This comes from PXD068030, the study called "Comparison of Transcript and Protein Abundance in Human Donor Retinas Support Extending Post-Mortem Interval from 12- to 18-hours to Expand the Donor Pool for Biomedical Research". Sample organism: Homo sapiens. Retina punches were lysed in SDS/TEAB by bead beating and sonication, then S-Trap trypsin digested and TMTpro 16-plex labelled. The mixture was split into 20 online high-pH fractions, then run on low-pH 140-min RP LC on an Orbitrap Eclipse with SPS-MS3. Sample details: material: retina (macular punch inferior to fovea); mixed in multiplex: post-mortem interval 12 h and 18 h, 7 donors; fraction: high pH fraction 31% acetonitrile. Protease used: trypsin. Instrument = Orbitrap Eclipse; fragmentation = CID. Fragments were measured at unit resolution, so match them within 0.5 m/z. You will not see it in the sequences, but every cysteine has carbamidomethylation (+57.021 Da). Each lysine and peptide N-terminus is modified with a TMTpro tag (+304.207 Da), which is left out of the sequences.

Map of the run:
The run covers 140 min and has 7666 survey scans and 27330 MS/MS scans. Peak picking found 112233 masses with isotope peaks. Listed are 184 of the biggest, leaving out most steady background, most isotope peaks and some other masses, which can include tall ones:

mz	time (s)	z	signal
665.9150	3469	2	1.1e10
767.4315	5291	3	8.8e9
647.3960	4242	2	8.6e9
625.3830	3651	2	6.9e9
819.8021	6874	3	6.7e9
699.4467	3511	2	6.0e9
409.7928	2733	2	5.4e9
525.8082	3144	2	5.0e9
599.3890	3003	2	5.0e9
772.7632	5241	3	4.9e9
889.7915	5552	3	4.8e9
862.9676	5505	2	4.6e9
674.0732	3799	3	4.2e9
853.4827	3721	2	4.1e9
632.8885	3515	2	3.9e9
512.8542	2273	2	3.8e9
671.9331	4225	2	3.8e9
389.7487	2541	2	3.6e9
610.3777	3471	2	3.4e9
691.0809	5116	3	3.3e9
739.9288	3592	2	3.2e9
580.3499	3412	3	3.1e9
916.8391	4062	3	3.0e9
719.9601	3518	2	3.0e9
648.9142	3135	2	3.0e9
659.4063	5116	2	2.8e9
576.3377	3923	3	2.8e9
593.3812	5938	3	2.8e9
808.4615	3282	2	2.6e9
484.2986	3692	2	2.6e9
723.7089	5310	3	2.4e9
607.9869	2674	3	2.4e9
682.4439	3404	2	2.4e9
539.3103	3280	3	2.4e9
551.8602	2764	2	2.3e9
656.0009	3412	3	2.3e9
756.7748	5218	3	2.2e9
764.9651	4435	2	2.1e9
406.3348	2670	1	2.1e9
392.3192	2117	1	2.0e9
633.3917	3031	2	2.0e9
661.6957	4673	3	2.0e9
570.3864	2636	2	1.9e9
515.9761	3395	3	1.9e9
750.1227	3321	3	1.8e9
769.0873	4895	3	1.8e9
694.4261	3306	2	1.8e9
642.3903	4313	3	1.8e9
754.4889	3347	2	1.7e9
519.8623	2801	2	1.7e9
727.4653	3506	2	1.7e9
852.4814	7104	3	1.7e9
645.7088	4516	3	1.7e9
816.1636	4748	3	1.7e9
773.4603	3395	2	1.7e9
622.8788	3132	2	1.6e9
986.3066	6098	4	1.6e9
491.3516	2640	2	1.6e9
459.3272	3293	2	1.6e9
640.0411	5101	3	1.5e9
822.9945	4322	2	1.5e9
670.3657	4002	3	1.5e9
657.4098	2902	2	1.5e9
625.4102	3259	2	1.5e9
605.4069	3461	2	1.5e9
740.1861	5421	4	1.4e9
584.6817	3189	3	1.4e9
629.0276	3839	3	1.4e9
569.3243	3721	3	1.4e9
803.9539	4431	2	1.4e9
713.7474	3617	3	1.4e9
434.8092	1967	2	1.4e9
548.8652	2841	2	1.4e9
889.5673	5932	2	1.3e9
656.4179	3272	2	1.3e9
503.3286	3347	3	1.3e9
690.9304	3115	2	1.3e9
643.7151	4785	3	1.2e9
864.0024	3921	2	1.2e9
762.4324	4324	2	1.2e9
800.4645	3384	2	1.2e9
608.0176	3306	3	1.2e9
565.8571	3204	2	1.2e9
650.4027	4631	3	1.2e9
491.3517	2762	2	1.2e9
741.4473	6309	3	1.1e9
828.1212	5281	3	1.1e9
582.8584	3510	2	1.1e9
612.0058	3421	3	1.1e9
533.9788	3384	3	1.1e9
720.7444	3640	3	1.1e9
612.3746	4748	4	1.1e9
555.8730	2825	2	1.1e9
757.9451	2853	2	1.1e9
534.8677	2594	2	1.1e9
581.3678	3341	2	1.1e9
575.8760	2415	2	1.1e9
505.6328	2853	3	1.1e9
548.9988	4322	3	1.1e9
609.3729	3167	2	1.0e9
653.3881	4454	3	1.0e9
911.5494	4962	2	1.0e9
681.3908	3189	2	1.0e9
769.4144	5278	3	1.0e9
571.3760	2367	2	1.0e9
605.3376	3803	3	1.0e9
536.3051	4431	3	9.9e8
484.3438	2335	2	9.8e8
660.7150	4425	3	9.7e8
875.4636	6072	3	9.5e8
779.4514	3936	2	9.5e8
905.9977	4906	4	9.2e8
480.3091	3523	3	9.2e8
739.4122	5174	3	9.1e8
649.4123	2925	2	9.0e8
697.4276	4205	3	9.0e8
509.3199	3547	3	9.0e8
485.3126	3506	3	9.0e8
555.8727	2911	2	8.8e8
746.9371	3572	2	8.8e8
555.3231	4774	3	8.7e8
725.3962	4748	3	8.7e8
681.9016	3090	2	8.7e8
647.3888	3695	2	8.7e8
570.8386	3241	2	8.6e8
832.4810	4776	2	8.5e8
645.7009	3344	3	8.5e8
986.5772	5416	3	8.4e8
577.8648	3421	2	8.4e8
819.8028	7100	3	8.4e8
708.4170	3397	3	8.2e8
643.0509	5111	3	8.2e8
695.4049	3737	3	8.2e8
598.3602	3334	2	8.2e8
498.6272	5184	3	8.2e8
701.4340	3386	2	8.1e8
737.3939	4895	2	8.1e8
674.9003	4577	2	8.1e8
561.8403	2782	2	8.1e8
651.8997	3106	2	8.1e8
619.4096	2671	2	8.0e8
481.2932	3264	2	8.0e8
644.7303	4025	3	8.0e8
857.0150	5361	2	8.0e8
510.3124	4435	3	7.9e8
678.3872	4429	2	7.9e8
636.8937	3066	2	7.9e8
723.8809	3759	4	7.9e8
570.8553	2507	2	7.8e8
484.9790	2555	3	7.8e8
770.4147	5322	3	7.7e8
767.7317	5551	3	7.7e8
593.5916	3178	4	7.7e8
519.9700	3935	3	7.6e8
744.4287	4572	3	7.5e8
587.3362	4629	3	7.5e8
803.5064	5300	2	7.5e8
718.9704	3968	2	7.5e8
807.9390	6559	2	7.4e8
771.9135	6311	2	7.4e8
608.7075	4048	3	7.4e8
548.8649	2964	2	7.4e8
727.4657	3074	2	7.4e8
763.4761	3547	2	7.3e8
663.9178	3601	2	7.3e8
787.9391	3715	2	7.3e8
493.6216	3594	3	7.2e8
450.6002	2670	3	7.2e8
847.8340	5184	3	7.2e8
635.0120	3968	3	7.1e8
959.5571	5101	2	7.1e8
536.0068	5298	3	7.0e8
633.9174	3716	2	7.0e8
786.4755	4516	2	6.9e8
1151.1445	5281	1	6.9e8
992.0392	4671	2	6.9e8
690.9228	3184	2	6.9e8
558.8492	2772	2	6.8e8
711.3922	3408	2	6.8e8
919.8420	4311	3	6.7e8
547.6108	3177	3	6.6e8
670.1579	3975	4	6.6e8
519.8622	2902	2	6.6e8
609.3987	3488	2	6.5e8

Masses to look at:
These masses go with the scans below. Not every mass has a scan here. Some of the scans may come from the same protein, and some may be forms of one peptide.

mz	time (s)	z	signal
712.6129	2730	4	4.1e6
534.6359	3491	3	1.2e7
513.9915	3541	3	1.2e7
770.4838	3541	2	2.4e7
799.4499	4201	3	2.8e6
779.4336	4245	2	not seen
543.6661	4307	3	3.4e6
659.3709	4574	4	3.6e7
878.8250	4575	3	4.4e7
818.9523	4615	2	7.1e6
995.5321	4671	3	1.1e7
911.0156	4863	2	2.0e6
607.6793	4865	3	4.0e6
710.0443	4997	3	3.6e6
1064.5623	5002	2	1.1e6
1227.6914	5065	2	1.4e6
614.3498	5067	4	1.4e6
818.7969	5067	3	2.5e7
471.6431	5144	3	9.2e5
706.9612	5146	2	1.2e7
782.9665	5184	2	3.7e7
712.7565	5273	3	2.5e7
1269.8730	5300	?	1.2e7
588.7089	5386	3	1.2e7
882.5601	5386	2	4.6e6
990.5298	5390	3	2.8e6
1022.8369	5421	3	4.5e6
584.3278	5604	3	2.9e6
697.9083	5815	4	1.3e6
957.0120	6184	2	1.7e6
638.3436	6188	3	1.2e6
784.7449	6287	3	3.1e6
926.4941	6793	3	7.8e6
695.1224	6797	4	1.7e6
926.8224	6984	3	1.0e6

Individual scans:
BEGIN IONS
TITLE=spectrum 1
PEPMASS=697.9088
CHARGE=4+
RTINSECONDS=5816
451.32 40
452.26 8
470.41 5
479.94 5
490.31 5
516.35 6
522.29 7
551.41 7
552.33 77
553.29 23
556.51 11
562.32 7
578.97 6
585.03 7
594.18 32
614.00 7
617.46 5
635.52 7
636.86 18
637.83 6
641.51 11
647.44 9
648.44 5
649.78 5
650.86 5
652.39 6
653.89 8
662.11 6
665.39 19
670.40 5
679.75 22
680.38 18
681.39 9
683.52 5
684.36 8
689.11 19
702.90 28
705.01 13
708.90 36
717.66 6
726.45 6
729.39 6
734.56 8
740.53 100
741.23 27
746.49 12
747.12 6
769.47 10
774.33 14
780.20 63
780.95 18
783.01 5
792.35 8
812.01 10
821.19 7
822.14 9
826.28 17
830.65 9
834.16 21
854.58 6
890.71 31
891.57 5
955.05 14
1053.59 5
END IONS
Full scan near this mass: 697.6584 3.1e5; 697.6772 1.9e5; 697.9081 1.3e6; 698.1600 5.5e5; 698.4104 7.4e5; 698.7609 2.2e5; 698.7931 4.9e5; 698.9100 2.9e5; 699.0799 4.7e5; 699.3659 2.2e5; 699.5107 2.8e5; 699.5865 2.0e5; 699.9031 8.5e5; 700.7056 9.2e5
Putative IDs:
- SEIQTLKEEIEQSLTK | very strong
Protein: E3 ubiquitin/ISG15 ligase TRIM25 (TRIM25, Q14258)
Fragment annotation: 451.32: y1+; 452.26: y1+ M+1; 552.33: y2+; 553.29: y2+ M+1; 647.44: y3-H2O+; 665.39: y3+; 705.01: b7++; 769.47: b8++; 834.16: b9++; 890.71: b10++

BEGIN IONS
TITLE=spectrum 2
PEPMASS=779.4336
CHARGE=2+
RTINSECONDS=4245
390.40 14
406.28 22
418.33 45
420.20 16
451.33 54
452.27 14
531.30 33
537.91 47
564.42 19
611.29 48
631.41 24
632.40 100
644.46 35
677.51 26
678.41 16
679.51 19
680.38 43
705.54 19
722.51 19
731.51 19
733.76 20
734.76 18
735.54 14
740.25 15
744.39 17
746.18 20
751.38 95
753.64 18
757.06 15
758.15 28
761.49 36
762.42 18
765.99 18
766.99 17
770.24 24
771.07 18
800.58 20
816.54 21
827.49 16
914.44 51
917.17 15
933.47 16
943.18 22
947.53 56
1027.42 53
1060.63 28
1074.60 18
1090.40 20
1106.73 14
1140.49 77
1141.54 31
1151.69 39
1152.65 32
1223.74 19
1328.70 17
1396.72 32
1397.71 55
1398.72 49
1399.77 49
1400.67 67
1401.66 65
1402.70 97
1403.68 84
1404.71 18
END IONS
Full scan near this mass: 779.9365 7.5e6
Putative IDs:
- LLLSSELYCR | very strong
Protein: Calmodulin-regulated spectrin-associated protein 1 (CAMSAP1, Q5T5Y3)
Fragment annotation: 390.40: a1+; 418.33: b1+; 531.30: b2+; 611.29: y4+; 644.46: b3+; 731.51: b4+; 740.25: y5+; 770.24: p-H2O++; 800.58: b5-H2O+; 827.49: y6+; 914.44: y7+; 947.53: b6+; 1027.42: y8+; 1060.63: b7+; 1140.49: y9+; 1141.54: y9+ M+1; 1223.74: b8+

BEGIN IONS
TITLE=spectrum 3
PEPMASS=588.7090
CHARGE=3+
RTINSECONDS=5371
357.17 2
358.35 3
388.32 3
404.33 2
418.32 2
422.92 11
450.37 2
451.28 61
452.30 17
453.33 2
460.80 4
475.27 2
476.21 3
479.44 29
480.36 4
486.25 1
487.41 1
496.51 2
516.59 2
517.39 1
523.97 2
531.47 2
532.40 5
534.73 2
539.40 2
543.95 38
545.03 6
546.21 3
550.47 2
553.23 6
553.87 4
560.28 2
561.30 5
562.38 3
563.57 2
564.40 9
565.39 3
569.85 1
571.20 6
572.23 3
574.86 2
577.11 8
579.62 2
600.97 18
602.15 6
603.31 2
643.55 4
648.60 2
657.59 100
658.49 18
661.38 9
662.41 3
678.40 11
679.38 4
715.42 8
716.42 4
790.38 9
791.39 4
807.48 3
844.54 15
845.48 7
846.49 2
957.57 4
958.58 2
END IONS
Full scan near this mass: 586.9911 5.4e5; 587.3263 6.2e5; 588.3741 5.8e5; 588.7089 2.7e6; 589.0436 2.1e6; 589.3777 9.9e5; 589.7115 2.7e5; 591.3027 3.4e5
Putative IDs:
- ILAIELENLK | very strong
Protein: Shootin-1 (SHTN1, A0MZ66)
Fragment annotation: 422.92: b5++; 451.28: y1+; 452.30: y1+ M+1; 460.80: y5++; 479.44: b6++; 543.95: b7++; 564.40: y2+; 565.39: y2+ M+1; 600.97: b8++; 657.59: b9++; 661.38: y3-NH3+; 662.41: y3-NH3+ M+1; 678.40: y3+; 679.38: y3+ M+1; 715.42: b4+; 716.42: b4+ M+1; 790.38: y4-NH3+; 791.39: y4-NH3+ M+1; 807.48: y4+; 844.54: b5+; 845.48: b5+ M+1; 957.57: b6+; 958.58: b6+ M+1

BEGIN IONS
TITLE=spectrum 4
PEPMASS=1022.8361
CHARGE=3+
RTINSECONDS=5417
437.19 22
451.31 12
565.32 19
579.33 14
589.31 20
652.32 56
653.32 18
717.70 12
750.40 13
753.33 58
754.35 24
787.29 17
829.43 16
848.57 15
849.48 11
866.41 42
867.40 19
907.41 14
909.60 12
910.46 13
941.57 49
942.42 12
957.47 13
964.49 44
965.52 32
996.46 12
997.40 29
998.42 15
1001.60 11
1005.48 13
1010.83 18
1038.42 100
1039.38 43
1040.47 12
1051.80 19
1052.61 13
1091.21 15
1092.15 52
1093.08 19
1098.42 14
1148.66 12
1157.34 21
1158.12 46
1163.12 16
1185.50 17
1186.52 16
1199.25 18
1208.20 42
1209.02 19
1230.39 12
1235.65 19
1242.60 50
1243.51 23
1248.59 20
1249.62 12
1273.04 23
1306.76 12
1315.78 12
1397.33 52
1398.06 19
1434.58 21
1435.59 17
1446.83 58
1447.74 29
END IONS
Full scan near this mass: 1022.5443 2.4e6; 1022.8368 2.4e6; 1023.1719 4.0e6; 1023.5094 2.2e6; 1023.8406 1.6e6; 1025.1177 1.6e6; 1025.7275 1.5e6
Putative IDs:
- QGVGSSSMPLWDFQGSTMLTSQYVR | very strong
Protein: Vesicular integral-membrane protein VIP36 (LMAN2, Q12907)
Fragment annotation: 437.19: y3+; 565.32: y4+; 589.31: b3+; 652.32: y5+; 653.32: y5+ M+1; 753.33: y6+; 754.35: y6+ M+1; 866.41: y7+; 867.40: y7+ M+1; 907.41: b7+; 941.57: b15++; 997.40: y8+; 998.42: y8+ M+1; 1038.42: b8+; 1039.38: b8+ M+1; 1092.15: b18-H2O++; 1098.42: y9+; 1148.66: b19-H2O++; 1185.50: y10+; 1186.52: y10+ M+1; 1199.25: b20-H2O++; 1208.20: b20++; 1242.60: y11+; 1243.51: y11+ M+1; 1248.59: b10+; 1249.62: b10+ M+1; 1306.76: b22-H2O++; 1315.78: b22++; 1397.33: b23++; 1434.58: b11+; 1435.59: b11+ M+1; 1446.83: b24++

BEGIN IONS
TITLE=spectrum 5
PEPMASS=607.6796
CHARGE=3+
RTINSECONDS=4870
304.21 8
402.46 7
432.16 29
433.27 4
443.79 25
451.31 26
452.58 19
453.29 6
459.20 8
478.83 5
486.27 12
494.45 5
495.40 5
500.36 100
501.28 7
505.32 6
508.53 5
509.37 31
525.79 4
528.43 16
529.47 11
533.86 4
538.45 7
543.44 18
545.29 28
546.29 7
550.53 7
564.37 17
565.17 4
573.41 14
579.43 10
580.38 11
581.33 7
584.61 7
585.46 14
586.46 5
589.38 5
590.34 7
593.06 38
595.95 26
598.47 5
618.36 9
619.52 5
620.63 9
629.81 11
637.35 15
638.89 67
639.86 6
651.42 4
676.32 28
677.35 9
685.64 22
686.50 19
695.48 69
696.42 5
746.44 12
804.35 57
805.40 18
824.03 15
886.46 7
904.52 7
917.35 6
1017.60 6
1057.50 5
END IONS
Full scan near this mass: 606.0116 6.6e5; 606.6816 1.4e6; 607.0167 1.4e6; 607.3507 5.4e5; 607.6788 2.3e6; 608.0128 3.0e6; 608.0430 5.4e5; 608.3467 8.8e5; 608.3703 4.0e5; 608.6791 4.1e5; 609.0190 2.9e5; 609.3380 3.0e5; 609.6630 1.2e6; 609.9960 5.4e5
Putative IDs:
- SLLQGTIQMIQER | very strong
Protein: Cell surface hyaluronidase CEMIP2 (CEMIP2, Q9UHN6)
Fragment annotation: 304.21: y2+; 432.16: y3+; 433.27: y3+ M+1; 443.79: b6-H2O++; 459.20: y7++; 500.36: b7-H2O++; 505.32: b2+; 509.37: b7++; 538.45: y9++; 545.29: y4+; 546.29: y4+ M+1; 564.37: b8-H2O++; 573.41: b8++; 590.34: a3+; 618.36: b3+; 629.81: b9-H2O++; 638.89: b9++; 676.32: y5+; 677.35: y5+ M+1; 695.48: b10++; 746.44: b4+; 804.35: y6+; 805.40: y6+ M+1; 824.03: b12++; 886.46: b6-H2O+; 904.52: b6+; 1017.60: b7+; 1057.50: y9-H2O+

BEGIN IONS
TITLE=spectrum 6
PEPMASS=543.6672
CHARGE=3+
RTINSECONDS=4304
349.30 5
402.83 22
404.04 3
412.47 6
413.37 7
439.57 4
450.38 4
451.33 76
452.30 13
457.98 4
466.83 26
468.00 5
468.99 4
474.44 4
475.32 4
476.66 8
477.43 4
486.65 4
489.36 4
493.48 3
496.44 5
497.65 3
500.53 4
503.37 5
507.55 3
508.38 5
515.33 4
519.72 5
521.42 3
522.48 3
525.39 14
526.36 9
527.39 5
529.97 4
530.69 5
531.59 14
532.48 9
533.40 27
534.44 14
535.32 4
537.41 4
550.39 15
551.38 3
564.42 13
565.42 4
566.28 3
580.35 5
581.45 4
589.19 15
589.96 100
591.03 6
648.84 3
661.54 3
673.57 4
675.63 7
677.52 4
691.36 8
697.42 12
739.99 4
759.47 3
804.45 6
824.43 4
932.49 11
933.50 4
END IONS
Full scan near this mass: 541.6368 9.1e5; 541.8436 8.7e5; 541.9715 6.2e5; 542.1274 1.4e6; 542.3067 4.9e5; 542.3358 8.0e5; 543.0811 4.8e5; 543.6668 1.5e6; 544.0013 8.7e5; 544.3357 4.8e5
Putative IDs:
- ALSDLQFVK | strong
- STALQPYIK | very weak
The evidence is split between these peptides.
Fragment annotation under the best match: 402.83: b5++; 451.33: y1+; 452.30: y1+ M+1; 466.83: b6++; 489.36: b2+; 533.40: y2-NH3+; 550.39: y2+; 551.38: y2+ M+1; 589.96: b8++; 691.36: b4+; 697.42: y3+; 804.45: b5+; 932.49: b6+; 933.50: b6+ M+1

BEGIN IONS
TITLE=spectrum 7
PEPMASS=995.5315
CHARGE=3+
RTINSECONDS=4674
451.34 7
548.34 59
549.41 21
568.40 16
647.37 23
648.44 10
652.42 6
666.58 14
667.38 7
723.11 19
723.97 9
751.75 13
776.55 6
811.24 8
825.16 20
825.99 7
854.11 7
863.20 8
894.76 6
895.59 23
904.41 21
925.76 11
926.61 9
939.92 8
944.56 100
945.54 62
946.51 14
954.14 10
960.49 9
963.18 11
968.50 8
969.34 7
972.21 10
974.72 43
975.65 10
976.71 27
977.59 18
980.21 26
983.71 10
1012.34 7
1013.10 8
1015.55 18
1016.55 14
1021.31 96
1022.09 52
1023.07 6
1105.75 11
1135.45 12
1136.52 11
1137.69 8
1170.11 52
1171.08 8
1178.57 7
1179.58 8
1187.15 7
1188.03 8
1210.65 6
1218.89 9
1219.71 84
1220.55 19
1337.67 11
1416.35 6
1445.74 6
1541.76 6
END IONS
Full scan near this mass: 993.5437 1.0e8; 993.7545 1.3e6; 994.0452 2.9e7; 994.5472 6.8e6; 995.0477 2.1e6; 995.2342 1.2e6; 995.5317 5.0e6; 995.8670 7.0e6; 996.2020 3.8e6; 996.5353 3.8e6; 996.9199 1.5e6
Putative IDs:
- LNDGHFM(ox)PVLGFGTYAPAEVPK | very strong
Protein: Aldo-keto reductase family 1 member C1 (AKR1C1, Q04828) (or a close relative)
Fragment annotation: 451.34: y1+; 548.34: y2+; 549.41: y2+ M+1; 568.40: b7++; 647.37: y3+ or b3+; 666.58: b9++; 723.11: b10++; 751.75: b11++; 776.55: y4+; 825.16: b12++; 904.41: b14++; 925.76: y15++; 944.56: y6+; 945.54: y6+ M+1; 960.49: a6+; 1015.55: y7+; 1016.55: y7+ M+1; 1021.31: b16++; 1135.45: b7+; 1178.57: y8+

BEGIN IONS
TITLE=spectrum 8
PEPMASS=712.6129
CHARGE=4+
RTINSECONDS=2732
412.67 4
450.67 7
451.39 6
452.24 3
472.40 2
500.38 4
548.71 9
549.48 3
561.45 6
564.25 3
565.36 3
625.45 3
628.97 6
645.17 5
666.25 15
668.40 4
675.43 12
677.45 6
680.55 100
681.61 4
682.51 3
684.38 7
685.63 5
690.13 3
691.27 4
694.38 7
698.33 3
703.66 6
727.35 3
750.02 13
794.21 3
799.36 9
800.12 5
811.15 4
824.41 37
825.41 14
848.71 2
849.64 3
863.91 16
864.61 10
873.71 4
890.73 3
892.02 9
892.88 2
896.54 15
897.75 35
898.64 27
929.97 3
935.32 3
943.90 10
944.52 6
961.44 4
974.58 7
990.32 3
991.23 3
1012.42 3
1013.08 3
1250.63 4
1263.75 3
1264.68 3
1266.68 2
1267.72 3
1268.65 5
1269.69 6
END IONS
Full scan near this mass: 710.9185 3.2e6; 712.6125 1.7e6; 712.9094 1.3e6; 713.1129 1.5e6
Putative IDs:
- YKPVCNQVECHPYFNQR | very strong
Protein: Aldo-keto reductase family 1 member C1 (AKR1C1, Q04828) (or a close relative)
Fragment annotation: 548.71: b4++; 561.45: y8++; 564.25: y4+; 666.25: y10-H2O++; 675.43: y10++; 727.35: y5+; 750.02: b7++; 799.36: b8++; 824.41: y6+; 825.41: y6+ M+1; 863.91: b9++; 892.02: b16+++; 943.90: b10++; 961.44: y7+; 974.58: y15++; 1250.63: y9+

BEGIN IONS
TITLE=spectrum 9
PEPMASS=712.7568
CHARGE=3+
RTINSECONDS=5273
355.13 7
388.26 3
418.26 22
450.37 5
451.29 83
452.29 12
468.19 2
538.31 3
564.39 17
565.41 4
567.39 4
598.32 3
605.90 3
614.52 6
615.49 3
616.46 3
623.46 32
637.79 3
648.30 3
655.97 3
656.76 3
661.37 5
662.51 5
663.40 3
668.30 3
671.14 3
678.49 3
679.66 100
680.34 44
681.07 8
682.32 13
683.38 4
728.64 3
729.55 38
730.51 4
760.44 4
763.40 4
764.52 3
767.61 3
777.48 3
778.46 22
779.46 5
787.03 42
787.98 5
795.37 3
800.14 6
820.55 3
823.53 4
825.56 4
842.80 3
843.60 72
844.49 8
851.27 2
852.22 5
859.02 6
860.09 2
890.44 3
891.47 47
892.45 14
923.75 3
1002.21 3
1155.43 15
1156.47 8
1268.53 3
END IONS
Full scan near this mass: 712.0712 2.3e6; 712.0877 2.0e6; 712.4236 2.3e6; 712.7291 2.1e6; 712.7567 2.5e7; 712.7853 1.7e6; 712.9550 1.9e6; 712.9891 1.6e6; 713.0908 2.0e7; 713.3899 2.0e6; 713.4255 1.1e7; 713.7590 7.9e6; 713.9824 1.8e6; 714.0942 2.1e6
Putative IDs:
- LPTFGAPEQLVDLK | very strong
Protein: E3 ubiquitin/ISG15 ligase TRIM25 (TRIM25, Q14258)
Fragment annotation: 418.26: b1+; 451.29: y1+; 452.29: y1+ M+1; 564.39: y2+; 565.41: y2+ M+1; 598.32: b3-H2O+; 623.46: y8++ or b9++; 661.37: y3-H2O+; 679.66: b10++; 729.55: b11++; 760.44: y4-H2O+; 763.40: b4+; 778.46: y4+; 779.46: y4+ M+1; 787.03: b12++; 820.55: b5+; 843.60: b13++; 891.47: b6+ or y5+

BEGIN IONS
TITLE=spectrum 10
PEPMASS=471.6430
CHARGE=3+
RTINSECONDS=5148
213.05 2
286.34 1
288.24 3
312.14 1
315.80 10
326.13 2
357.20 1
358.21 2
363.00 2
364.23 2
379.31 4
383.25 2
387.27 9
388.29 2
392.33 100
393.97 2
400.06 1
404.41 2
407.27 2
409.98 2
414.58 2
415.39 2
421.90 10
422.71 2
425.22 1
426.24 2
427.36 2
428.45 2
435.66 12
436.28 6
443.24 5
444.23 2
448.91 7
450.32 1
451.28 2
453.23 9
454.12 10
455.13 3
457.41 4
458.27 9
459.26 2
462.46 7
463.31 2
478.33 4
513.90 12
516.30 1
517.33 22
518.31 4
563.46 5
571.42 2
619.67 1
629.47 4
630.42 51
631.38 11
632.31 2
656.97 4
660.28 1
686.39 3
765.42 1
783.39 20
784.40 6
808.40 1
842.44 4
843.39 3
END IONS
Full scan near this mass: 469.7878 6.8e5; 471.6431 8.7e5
Putative IDs:
- VILPDLAVLR | very strong
Protein: 1-phosphatidylinositol 4,5-bisphosphate phosphodiesterase beta-4 (PLCB4, Q15147)
Fragment annotation: 288.24: y2+; 315.80: b3++; 383.25: y7-H2O++; 387.27: y3+; 388.29: y3+ M+1; 392.33: y7++; 421.90: b5++; 448.91: y8++; 458.27: y4+; 459.26: y4+ M+1; 478.33: b6++; 513.90: b7++; 517.33: b2+; 518.31: b2+ M+1; 563.46: b8++; 571.42: y5+; 630.42: b3+; 631.38: b3+ M+1; 686.39: y6+; 783.39: y7+; 784.40: y7+ M+1; 842.44: b5+

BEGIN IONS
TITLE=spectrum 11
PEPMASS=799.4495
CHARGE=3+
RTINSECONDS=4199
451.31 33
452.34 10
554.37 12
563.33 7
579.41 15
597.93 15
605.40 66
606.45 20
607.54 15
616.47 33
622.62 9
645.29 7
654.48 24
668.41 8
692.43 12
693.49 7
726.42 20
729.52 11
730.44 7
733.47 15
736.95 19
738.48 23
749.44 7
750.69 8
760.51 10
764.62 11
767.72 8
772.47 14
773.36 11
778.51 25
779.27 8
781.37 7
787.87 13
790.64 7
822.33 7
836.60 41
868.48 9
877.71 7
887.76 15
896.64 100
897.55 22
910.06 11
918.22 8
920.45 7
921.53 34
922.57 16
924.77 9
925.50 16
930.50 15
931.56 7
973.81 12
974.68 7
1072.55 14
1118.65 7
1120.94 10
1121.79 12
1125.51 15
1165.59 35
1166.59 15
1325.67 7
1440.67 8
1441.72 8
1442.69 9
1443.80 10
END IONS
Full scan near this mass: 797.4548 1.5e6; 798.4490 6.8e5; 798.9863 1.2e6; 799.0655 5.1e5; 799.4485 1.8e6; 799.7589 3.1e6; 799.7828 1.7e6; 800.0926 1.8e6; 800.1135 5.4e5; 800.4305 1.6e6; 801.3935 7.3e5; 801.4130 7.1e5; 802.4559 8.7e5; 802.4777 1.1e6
Putative IDs:
- STLTTLPFPGAEANSPGK | strong
Protein: Macrophage immunometabolism regulator (MACIR, Q96GV9)
Fragment annotation: 451.31: y1+; 452.34: y1+ M+1; 605.40: y3+; 616.47: y10++; 692.43: y4+; 693.49: y4+ M+1; 729.52: y12-H2O++; 738.48: y12++; 760.51: b12++; 836.60: y14-H2O++; 896.64: b15++; 921.53: b6+; 922.57: b6+ M+1; 973.81: b17++; 1165.59: b8+; 1166.59: b8+ M+1

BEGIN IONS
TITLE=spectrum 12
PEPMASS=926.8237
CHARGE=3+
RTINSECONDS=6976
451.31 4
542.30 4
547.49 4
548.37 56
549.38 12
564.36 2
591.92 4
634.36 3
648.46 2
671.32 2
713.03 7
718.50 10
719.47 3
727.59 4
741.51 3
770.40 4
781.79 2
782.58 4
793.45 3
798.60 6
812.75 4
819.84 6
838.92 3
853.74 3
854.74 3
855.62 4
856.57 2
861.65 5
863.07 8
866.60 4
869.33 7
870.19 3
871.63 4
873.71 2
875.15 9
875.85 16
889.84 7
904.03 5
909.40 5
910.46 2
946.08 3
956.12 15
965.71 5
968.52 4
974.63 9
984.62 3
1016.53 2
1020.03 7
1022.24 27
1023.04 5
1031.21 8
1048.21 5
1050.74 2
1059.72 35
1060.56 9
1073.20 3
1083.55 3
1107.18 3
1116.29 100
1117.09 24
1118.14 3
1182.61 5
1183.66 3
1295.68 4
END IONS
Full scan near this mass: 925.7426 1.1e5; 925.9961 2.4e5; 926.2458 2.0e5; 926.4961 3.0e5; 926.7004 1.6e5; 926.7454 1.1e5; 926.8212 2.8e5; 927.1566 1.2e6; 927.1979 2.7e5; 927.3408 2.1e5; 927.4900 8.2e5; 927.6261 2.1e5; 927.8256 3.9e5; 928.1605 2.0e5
Putative IDs:
- N(deam)SEVYQEVQAMFDTLGIPK | very weak
- NSEVYQEVQ(deam)AMFDTLGIPK | very weak
- NSEVYQ(deam)EVQAMFDTLGIPK | very weak
Positional isomers that this scan does not fully resolve.
Protein: Protein FAM98B (FAM98B, Q52LJ0), if the peptide is right
Fragment annotation under the best match: 451.31: y1+; 548.37: y2+; 549.38: y2+ M+1; 718.50: y4+; 719.47: y4+ M+1; 974.63: b14++; 1022.24: b15-H2O++; 1059.72: b16++; 1116.29: b17++

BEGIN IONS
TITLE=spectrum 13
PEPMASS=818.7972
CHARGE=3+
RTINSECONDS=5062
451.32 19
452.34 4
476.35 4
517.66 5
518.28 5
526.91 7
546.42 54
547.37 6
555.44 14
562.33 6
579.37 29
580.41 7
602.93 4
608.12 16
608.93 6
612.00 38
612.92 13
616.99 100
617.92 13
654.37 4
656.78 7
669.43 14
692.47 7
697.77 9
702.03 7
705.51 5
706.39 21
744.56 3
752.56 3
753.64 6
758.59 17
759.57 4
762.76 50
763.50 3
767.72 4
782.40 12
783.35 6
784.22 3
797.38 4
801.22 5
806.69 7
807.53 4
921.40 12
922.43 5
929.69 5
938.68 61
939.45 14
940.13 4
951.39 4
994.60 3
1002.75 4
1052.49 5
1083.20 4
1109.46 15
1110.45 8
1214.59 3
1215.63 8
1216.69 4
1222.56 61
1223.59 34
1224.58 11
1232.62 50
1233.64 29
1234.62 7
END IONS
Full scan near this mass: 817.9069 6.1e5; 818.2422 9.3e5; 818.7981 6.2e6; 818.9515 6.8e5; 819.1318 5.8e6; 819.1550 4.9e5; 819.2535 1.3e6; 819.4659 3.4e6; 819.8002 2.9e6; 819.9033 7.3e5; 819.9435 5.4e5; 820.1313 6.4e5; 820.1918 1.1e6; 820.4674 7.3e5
Putative IDs:
- LSTVDMTGIPTLDNLQK | very strong
Protein: Phosphatidylglycerophosphatase and protein-tyrosine phosphatase 1 (PTPMT1, Q8WUK0)
Fragment annotation: 451.32: y1+; 452.34: y1+ M+1; 546.42: b8-H2O++; 555.44: b8++; 579.37: y2+; 580.41: y2+ M+1; 612.00: b9++; 616.99: y8++; 692.47: y3+; 752.56: y11++; 758.59: b12-H2O++; 921.40: y5+; 922.43: y5+ M+1; 938.68: b15++; 951.39: b6+; 1052.49: b7+; 1109.46: b8+; 1110.45: b8+ M+1; 1214.59: y8-H2O+; 1215.63: y8-NH3+; 1216.69: y8-NH3+ M+1; 1222.56: b9+; 1223.59: b9+ M+1; 1232.62: y8+; 1233.64: y8+ M+1

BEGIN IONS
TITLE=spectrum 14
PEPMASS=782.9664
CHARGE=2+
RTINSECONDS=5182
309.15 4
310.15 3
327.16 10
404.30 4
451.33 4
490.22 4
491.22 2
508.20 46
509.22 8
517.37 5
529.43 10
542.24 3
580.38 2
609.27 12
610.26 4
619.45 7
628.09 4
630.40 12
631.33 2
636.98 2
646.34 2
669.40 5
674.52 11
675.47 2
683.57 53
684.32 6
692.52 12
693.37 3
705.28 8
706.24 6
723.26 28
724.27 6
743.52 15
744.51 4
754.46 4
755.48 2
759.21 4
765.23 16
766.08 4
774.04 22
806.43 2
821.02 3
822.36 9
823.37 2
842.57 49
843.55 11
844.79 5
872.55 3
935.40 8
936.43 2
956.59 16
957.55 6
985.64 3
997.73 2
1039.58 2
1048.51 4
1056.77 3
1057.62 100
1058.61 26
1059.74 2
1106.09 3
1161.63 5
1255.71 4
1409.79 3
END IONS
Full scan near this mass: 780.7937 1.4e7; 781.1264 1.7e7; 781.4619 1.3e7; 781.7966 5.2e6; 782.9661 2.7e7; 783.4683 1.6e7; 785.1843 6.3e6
Putative IDs:
- VIILVNTPTQY | very strong
Protein: Opioid-binding protein/cell adhesion molecule (OPCML, Q14982)
Fragment annotation: 404.30: b1+; 490.22: y4-H2O+; 508.20: y4+; 509.22: y4+ M+1; 517.37: b2+; 609.27: y5+; 610.26: y5+ M+1; 630.40: b3+; 631.33: b3+ M+1; 705.28: y6-H2O+; 723.26: y6+; 724.27: y6+ M+1; 743.52: b4+; 744.51: b4+ M+1; 774.04: p-H2O++; 822.36: y7+; 823.37: y7+ M+1; 842.57: b5+; 843.55: b5+ M+1; 935.40: y8+; 936.43: y8+ M+1; 956.59: b6+; 957.55: b6+ M+1; 1039.58: b7-H2O+; 1048.51: y9+; 1057.62: b7+; 1058.61: b7+ M+1; 1161.63: y10+; 1255.71: b9+

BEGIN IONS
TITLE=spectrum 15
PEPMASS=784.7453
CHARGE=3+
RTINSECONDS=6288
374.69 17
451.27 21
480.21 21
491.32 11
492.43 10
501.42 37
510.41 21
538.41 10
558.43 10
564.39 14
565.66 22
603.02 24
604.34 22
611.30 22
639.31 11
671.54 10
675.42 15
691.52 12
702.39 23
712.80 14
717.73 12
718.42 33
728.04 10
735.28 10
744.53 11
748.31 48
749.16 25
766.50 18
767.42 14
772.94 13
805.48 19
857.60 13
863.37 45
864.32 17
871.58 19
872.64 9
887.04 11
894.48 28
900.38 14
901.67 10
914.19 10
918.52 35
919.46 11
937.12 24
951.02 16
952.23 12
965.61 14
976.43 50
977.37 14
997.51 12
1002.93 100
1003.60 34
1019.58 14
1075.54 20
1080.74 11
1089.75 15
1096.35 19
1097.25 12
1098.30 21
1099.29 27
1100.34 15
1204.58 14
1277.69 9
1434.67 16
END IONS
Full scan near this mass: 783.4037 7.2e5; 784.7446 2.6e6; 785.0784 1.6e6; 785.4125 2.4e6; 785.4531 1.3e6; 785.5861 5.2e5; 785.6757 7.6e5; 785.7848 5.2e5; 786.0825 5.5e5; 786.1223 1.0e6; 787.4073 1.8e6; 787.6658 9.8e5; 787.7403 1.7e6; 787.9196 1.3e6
Putative IDs:
- SVLNSITEEVLDHMGTFR | very strong
Protein: Origin recognition complex subunit 2 (ORC2, Q13416)
Fragment annotation: 374.69: y6++; 480.21: y4+; 491.32: b2+; 538.41: y9++; 603.02: y10++; 604.34: b3+; 611.30: y5+; 639.31: b9++; 717.73: y12++; 718.42: b4+; 748.31: y6+; 749.16: y6+ M+1; 805.48: b5+; 863.37: y7+; 864.32: y7+ M+1; 871.58: b13++; 918.52: b6+; 919.46: b6+ M+1; 937.12: b14++; 965.61: b15++; 976.43: y8+; 977.37: y8+ M+1; 1019.58: b7+; 1075.54: y9+; 1080.74: b17-H2O++; 1089.75: b17++; 1204.58: y10+; 1277.69: b9+; 1434.67: y12+

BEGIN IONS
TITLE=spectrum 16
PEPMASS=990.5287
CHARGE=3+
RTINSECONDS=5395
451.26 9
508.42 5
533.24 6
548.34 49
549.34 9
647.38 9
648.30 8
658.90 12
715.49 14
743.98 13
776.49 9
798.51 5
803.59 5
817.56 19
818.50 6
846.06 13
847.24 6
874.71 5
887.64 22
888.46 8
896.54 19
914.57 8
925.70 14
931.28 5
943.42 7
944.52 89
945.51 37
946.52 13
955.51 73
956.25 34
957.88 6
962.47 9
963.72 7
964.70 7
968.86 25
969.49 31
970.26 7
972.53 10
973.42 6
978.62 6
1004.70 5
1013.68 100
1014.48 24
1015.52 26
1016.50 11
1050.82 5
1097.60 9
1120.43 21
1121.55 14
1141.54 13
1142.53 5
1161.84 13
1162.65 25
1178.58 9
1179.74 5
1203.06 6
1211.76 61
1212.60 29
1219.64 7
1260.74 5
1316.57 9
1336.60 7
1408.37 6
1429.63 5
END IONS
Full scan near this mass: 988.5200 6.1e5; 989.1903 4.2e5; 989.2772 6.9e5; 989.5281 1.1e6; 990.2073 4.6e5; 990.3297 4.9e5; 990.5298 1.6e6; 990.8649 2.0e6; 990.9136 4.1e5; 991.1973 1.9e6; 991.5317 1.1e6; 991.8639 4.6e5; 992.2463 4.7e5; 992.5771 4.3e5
Relative to scan 7, this peptide measures about 15.01 Da lighter. Recurring here: that scan's y1+, y2+, y4+, y6+, y7+, y8+ and y15++. Shifted by that mass, divided by the ion's charge: that scan's b7+ to 1120.43, b9++ to 658.90, b10++ to 715.49, b11++ to 743.98, b12++ to 817.56.
Putative IDs:
- LN(deam)DGHFMPVLGFGTYAPAEVPK | strong
Protein: Aldo-keto reductase family 1 member C1 (AKR1C1, Q04828) (or a close relative)
Fragment annotation: 451.26: y1+; 508.42: y7++; 533.24: b2+; 548.34: y2+; 549.34: y2+ M+1; 647.38: y3+; 658.90: b9++; 715.49: b10++; 743.98: b11++; 776.49: y4+; 817.56: b12++; 846.06: b13++; 887.64: b14-H2O++; 896.54: b14++; 925.70: y15++; 944.52: y6+; 945.51: y6+ M+1; 968.86: b15-H2O++; 972.53: b6-NH3+; 973.42: b6-NH3+ M+1; 1013.68: b16++; 1015.52: y7+; 1016.50: y7+ M+1; 1097.60: b18++; 1120.43: b7+; 1121.55: b7+ M+1; 1161.84: y19++ or b19++; 1178.58: y8+; 1179.74: y8+ M+1; 1211.76: b20++; 1316.57: b9+; 1336.60: y10+; 1429.63: b10+

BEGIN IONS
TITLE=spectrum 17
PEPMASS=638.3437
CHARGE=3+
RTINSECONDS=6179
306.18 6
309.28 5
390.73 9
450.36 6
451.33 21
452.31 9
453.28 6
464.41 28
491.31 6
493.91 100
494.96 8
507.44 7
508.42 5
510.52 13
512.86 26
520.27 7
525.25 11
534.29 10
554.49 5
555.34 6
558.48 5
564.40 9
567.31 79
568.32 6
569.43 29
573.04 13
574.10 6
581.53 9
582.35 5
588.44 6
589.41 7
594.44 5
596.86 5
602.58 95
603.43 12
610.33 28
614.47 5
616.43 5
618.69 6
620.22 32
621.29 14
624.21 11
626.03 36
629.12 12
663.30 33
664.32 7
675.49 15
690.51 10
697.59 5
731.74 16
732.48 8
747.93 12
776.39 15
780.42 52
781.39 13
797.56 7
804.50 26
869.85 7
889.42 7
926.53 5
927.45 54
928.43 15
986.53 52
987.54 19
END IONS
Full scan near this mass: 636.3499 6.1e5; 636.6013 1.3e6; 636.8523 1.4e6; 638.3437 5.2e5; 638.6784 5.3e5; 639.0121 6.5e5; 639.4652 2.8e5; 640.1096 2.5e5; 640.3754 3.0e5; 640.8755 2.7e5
Putative IDs:
- QSPYFPLLEDLMR | very strong
Protein: Calmodulin-regulated spectrin-associated protein 1 (CAMSAP1, Q5T5Y3)
Fragment annotation: 306.18: y2+; 390.73: b4++; 464.41: b5++; 493.91: y8++; 512.86: b6++; 520.27: b2+; 534.29: y4+; 567.31: y9++; 569.43: b7++; 589.41: a3+; 626.03: b8++; 663.30: y5+; 664.32: y5+ M+1; 690.51: b9++; 697.59: y11++; 747.93: b10++; 776.39: y6+; 780.42: b4+; 781.39: b4+ M+1; 804.50: b11++; 889.42: y7+; 927.45: b5+; 928.43: b5+ M+1; 986.53: y8+; 987.54: y8+ M+1

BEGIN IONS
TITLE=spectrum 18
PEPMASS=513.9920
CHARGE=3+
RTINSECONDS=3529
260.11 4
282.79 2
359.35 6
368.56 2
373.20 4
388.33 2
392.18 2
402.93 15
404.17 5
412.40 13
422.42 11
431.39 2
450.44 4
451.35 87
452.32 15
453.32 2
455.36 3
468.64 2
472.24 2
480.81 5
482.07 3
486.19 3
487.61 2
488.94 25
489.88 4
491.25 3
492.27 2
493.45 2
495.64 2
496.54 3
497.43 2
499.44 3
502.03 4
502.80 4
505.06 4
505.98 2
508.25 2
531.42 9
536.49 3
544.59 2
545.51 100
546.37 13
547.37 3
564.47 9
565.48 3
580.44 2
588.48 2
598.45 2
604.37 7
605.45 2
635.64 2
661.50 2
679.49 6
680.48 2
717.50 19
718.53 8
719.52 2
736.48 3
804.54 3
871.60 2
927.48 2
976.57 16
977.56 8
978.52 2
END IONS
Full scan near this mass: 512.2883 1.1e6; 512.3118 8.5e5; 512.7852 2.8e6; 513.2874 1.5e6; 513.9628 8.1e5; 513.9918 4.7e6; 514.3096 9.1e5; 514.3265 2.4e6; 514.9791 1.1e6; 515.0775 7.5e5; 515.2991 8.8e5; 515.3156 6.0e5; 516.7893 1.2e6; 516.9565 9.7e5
Putative IDs:
- SVLISGDIK | very strong
Protein: Protein FAM98B (FAM98B, Q52LJ0)
Fragment annotation: 282.79: y2++; 359.35: b4++; 392.18: b1+; 402.93: b5++; 412.40: y5++; 422.42: b6-H2O++; 451.35: y1+; 452.32: y1+ M+1; 488.94: b7++; 491.25: b2+; 545.51: b8++; 564.47: y2+; 565.48: y2+ M+1; 604.37: b3+; 605.45: b3+ M+1; 679.49: y3+; 680.48: y3+ M+1; 717.50: b4+; 718.53: b4+ M+1; 736.48: y4+; 804.54: b5+; 976.57: b7+; 977.56: b7+ M+1

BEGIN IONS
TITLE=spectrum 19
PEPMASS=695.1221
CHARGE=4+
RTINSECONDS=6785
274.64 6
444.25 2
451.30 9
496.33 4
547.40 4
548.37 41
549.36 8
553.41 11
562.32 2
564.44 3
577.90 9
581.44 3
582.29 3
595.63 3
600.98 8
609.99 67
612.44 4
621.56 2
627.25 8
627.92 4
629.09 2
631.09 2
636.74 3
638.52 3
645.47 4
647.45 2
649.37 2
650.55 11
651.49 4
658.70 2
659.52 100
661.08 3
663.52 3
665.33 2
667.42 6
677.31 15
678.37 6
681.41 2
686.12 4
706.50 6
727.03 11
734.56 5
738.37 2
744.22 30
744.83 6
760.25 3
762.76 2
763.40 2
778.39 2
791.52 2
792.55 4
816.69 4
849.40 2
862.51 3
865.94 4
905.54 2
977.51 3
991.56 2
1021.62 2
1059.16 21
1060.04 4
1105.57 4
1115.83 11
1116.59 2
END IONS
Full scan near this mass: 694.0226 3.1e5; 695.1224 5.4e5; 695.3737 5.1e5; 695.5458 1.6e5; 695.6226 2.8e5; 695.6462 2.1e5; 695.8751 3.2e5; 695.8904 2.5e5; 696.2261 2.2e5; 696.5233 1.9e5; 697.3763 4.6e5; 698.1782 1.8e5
Putative IDs:
- NSEVYQEVQAMFDTLGIPK | strong
Protein: Protein FAM98B (FAM98B, Q52LJ0)
Fragment annotation: 451.30: y1+; 548.37: y2+; 549.36: y2+ M+1; 577.90: b7++; 663.52: y9++; 727.03: b10++; 734.56: b4+; 1059.16: b16++; 1115.83: b17++

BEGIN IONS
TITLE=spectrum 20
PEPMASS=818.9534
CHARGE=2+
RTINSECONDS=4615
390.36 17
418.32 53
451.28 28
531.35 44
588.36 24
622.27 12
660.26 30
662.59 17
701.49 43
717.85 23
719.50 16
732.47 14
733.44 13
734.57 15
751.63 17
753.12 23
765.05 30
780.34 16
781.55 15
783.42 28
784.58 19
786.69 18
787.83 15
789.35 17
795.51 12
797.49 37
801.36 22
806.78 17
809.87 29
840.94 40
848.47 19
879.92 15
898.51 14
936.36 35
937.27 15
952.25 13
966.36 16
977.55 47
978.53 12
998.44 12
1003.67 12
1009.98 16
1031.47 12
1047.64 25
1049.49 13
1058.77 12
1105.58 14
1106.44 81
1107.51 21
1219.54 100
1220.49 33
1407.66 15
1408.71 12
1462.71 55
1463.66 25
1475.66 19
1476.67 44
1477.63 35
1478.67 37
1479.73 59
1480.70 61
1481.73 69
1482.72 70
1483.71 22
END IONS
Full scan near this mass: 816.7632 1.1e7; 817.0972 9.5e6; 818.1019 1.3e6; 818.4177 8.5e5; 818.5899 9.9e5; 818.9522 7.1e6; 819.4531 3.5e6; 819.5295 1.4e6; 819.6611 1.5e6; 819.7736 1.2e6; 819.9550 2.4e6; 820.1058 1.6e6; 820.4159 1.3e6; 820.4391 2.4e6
Putative IDs:
- LLGIFEQNQDR | very strong
Protein: Diphosphoinositol polyphosphate phosphohydrolase NUDT4B (NUDT4B, A0A024RBG1) (or a close relative)
Fragment annotation: 390.36: a1+; 418.32: b1+; 531.35: b2+; 588.36: b3+; 660.26: y5+; 701.49: b4+; 789.35: y6+; 809.87: p-H2O++; 848.47: b5+; 936.36: y7+; 937.27: y7+ M+1; 977.55: b6+; 978.53: b6+ M+1; 1031.47: y8-H2O+; 1049.49: y8+; 1105.58: b7+; 1106.44: y9+; 1107.51: y9+ M+1; 1219.54: y10+; 1220.49: y10+ M+1; 1462.71: b10+; 1463.66: b10+ M+1

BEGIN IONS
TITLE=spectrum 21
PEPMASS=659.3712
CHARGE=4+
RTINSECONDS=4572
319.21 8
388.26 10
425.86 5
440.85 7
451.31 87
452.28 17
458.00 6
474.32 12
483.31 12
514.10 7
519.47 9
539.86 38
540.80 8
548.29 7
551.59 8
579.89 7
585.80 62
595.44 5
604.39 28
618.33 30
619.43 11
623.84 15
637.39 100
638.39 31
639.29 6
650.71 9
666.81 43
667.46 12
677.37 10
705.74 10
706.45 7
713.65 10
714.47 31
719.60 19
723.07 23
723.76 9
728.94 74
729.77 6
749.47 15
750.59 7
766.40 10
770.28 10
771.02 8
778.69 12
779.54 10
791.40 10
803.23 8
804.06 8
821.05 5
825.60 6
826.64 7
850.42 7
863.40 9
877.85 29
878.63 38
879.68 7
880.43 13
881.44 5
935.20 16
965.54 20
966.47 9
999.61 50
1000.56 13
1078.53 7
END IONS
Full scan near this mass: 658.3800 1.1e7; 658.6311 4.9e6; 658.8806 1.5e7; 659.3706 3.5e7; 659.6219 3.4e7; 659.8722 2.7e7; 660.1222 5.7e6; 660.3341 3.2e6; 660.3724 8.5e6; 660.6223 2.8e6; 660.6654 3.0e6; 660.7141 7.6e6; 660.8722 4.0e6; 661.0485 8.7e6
Putative IDs:
- LTVMTDLEDKNEWK | very strong
Protein: Vesicular integral-membrane protein VIP36 (LMAN2, Q12907)
Fragment annotation: 319.21: y2++; 440.85: y4++; 451.31: y1+; 452.28: y1+ M+1; 539.86: b7++; 595.44: b8-H2O++; 604.39: b8++; 618.33: b3+; 619.43: b3+ M+1; 637.39: y2+; 638.39: y2+ M+1; 714.47: y6++; 749.47: b4+; 750.59: b4+ M+1; 766.40: y3+; 826.64: y8-H2O++; 850.42: b5+; 863.40: y4-NH3+; 877.85: b10++; 880.43: y4+; 881.44: y4+ M+1; 935.20: b11++; 965.54: b6+; 966.47: b6+ M+1; 999.61: b12++; 1078.53: b7+

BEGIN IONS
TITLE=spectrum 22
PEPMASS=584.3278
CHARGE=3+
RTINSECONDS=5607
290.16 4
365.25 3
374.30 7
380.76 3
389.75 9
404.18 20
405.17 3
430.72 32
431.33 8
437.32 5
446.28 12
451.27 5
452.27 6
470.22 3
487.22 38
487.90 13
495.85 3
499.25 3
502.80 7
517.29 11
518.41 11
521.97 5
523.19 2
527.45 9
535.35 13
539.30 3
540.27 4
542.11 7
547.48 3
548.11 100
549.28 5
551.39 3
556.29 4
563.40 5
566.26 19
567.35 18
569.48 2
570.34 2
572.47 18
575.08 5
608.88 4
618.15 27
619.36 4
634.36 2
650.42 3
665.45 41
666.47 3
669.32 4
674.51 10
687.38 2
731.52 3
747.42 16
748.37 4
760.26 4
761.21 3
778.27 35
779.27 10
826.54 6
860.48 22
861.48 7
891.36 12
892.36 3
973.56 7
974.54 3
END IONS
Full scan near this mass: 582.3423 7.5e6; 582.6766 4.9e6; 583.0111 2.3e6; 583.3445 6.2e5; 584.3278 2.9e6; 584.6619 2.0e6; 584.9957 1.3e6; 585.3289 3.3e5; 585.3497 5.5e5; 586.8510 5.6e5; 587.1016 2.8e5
Putative IDs:
- LESLLLCTLNDR | very strong
Protein: Ras GTPase-activating protein 1 (RASA1, P20936)
Fragment annotation: 290.16: y2+; 389.75: y6++; 404.18: y3+; 405.17: y3+ M+1; 430.72: b5++; 446.28: y7++; 487.22: b6++; 499.25: y4-H2O+; 502.80: y8++; 517.29: y4+; 618.15: y5+ or b8++; 634.36: b3+; 665.45: b9-H2O++; 674.51: b9++; 747.42: b4+; 748.37: b4+ M+1; 778.27: y6+; 779.27: y6+ M+1; 860.48: b5+; 861.48: b5+ M+1; 891.36: y7+; 892.36: y7+ M+1; 973.56: b6+; 974.54: b6+ M+1

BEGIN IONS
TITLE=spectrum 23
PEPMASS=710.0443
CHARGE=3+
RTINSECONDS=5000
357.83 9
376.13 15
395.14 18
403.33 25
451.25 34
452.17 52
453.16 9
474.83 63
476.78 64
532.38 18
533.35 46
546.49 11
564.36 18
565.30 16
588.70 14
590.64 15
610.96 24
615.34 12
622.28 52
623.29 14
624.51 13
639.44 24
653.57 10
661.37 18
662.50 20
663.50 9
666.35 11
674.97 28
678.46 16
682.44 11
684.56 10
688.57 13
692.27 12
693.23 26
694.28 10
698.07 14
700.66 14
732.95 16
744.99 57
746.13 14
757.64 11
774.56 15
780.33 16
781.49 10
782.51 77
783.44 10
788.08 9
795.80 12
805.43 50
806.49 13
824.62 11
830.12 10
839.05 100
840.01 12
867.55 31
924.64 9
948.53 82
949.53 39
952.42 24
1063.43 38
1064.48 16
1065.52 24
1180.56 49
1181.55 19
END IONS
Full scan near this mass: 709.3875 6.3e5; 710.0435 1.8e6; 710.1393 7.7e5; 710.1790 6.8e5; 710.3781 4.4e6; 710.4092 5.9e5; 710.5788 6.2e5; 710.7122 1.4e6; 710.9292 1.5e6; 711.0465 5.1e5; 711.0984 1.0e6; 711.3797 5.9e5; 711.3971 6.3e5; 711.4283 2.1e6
Putative IDs:
- LQCVFLDPASAGIGYGR | very strong
Protein: Rho GTPase-activating protein 35 (ARHGAP35, Q9NRY4)
Fragment annotation: 395.14: y3+; 452.17: y4+; 453.16: y4+ M+1; 474.83: y10++; 532.38: y11++; 533.35: b6++; 588.70: y12++; 622.28: y6+; 623.29: y6+ M+1; 639.44: b8++; 662.50: y13++; 674.97: b9++; 693.23: y7+; 694.28: y7+ M+1; 744.99: b11-H2O++; 780.33: y8+; 781.49: y8+ M+1; 782.51: b12++; 805.43: b4+; 806.49: b4+ M+1; 839.05: b13++; 867.55: b14++; 948.53: y10+; 949.53: y10+ M+1; 952.42: b5+; 1063.43: y11+; 1064.48: y11+ M+1; 1065.52: b6+; 1180.56: b7+; 1181.55: b7+ M+1

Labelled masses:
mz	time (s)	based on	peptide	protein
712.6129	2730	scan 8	YKPVCNQVECHPYFNQR	AKR1C1 (or a close relative)
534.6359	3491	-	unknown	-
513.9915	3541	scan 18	SVLISGDIK	FAM98B
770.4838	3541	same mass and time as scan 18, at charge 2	SVLISGDIK	FAM98B
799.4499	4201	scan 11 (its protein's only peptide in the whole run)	STLTTLPFPGAEANSPGK	MACIR (rests on one peptide)
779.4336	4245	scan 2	LLLSSELYCR	CAMSAP1
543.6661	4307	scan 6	ALSDLQFVK	-
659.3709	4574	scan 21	LTVMTDLEDKNEWK	LMAN2
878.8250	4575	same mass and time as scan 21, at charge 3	LTVMTDLEDKNEWK	LMAN2
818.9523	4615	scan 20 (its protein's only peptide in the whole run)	LLGIFEQNQDR	NUDT4B (or a close relative) (rests on one peptide)
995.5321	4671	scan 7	LNDGHFM(ox)PVLGFGTYAPAEVPK	AKR1C1 (or a close relative)
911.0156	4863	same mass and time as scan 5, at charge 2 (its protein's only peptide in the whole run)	SLLQGTIQMIQER	CEMIP2 (rests on one peptide)
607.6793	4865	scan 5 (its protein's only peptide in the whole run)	SLLQGTIQMIQER	CEMIP2 (rests on one peptide)
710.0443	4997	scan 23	LQCVFLDPASAGIGYGR	ARHGAP35
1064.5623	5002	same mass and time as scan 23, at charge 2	LQCVFLDPASAGIGYGR	ARHGAP35
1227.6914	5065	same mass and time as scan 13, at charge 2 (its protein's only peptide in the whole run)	LSTVDMTGIPTLDNLQK	PTPMT1 (rests on one peptide)
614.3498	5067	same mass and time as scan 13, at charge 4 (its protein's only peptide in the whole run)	LSTVDMTGIPTLDNLQK	PTPMT1 (rests on one peptide)
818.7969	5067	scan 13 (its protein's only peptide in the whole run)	LSTVDMTGIPTLDNLQK	PTPMT1 (rests on one peptide)
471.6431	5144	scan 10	VILPDLAVLR	PLCB4
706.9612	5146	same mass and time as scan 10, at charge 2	VILPDLAVLR	PLCB4
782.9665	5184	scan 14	VIILVNTPTQY	OPCML
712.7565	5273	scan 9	LPTFGAPEQLVDLK	TRIM25
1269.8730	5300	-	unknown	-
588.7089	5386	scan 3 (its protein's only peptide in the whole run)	ILAIELENLK	SHTN1 (rests on one peptide)
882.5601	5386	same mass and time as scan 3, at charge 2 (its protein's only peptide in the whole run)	ILAIELENLK	SHTN1 (rests on one peptide)
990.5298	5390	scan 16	LN(deam)DGHFMPVLGFGTYAPAEVPK	AKR1C1 (or a close relative)
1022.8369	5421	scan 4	QGVGSSSMPLWDFQGSTMLTSQYVR	LMAN2
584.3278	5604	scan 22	LESLLLCTLNDR	RASA1
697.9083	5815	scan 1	SEIQTLKEEIEQSLTK	TRIM25
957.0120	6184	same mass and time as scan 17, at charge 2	QSPYFPLLEDLMR	CAMSAP1
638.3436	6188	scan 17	QSPYFPLLEDLMR	CAMSAP1
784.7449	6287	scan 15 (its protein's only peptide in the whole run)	SVLNSITEEVLDHMGTFR	ORC2 (rests on one peptide)
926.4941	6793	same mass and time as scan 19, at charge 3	NSEVYQEVQAMFDTLGIPK	FAM98B
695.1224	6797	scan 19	NSEVYQEVQAMFDTLGIPK	FAM98B
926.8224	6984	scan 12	N(deam)SEVYQEVQAMFDTLGIPK (only a guess)	FAM98B, if the peptide is right

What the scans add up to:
- Scans 1 and 9: 2 peptides of E3 ubiquitin/ISG15 ligase TRIM25 (TRIM25, Q14258). These scans cover residues 286-301 and 403-416 of its 630 residues.
- Scans 2 and 17: 2 peptides of Calmodulin-regulated spectrin-associated protein 1 (CAMSAP1, Q5T5Y3). These scans cover residues 81-90 and 234-246 of its 1602 residues.
- Scans 4 and 21: 2 peptides of Vesicular integral-membrane protein VIP36 (LMAN2, Q12907). These scans cover residues 65-89 and 224-237 of its 356 residues.
- Scans 7, 8 and 16: 2 peptides of Aldo-keto reductase family 1 member C1 (AKR1C1, Q04828). These scans cover residues 10-31 and 184-200 of its 323 residues. Each could also come from a close relative.
- Scans 18 and 19: 2 peptides of Protein FAM98B (FAM98B, Q52LJ0). These scans cover residues 96-104 and 143-161 of its 433 residues. Scan 12 may belong here too.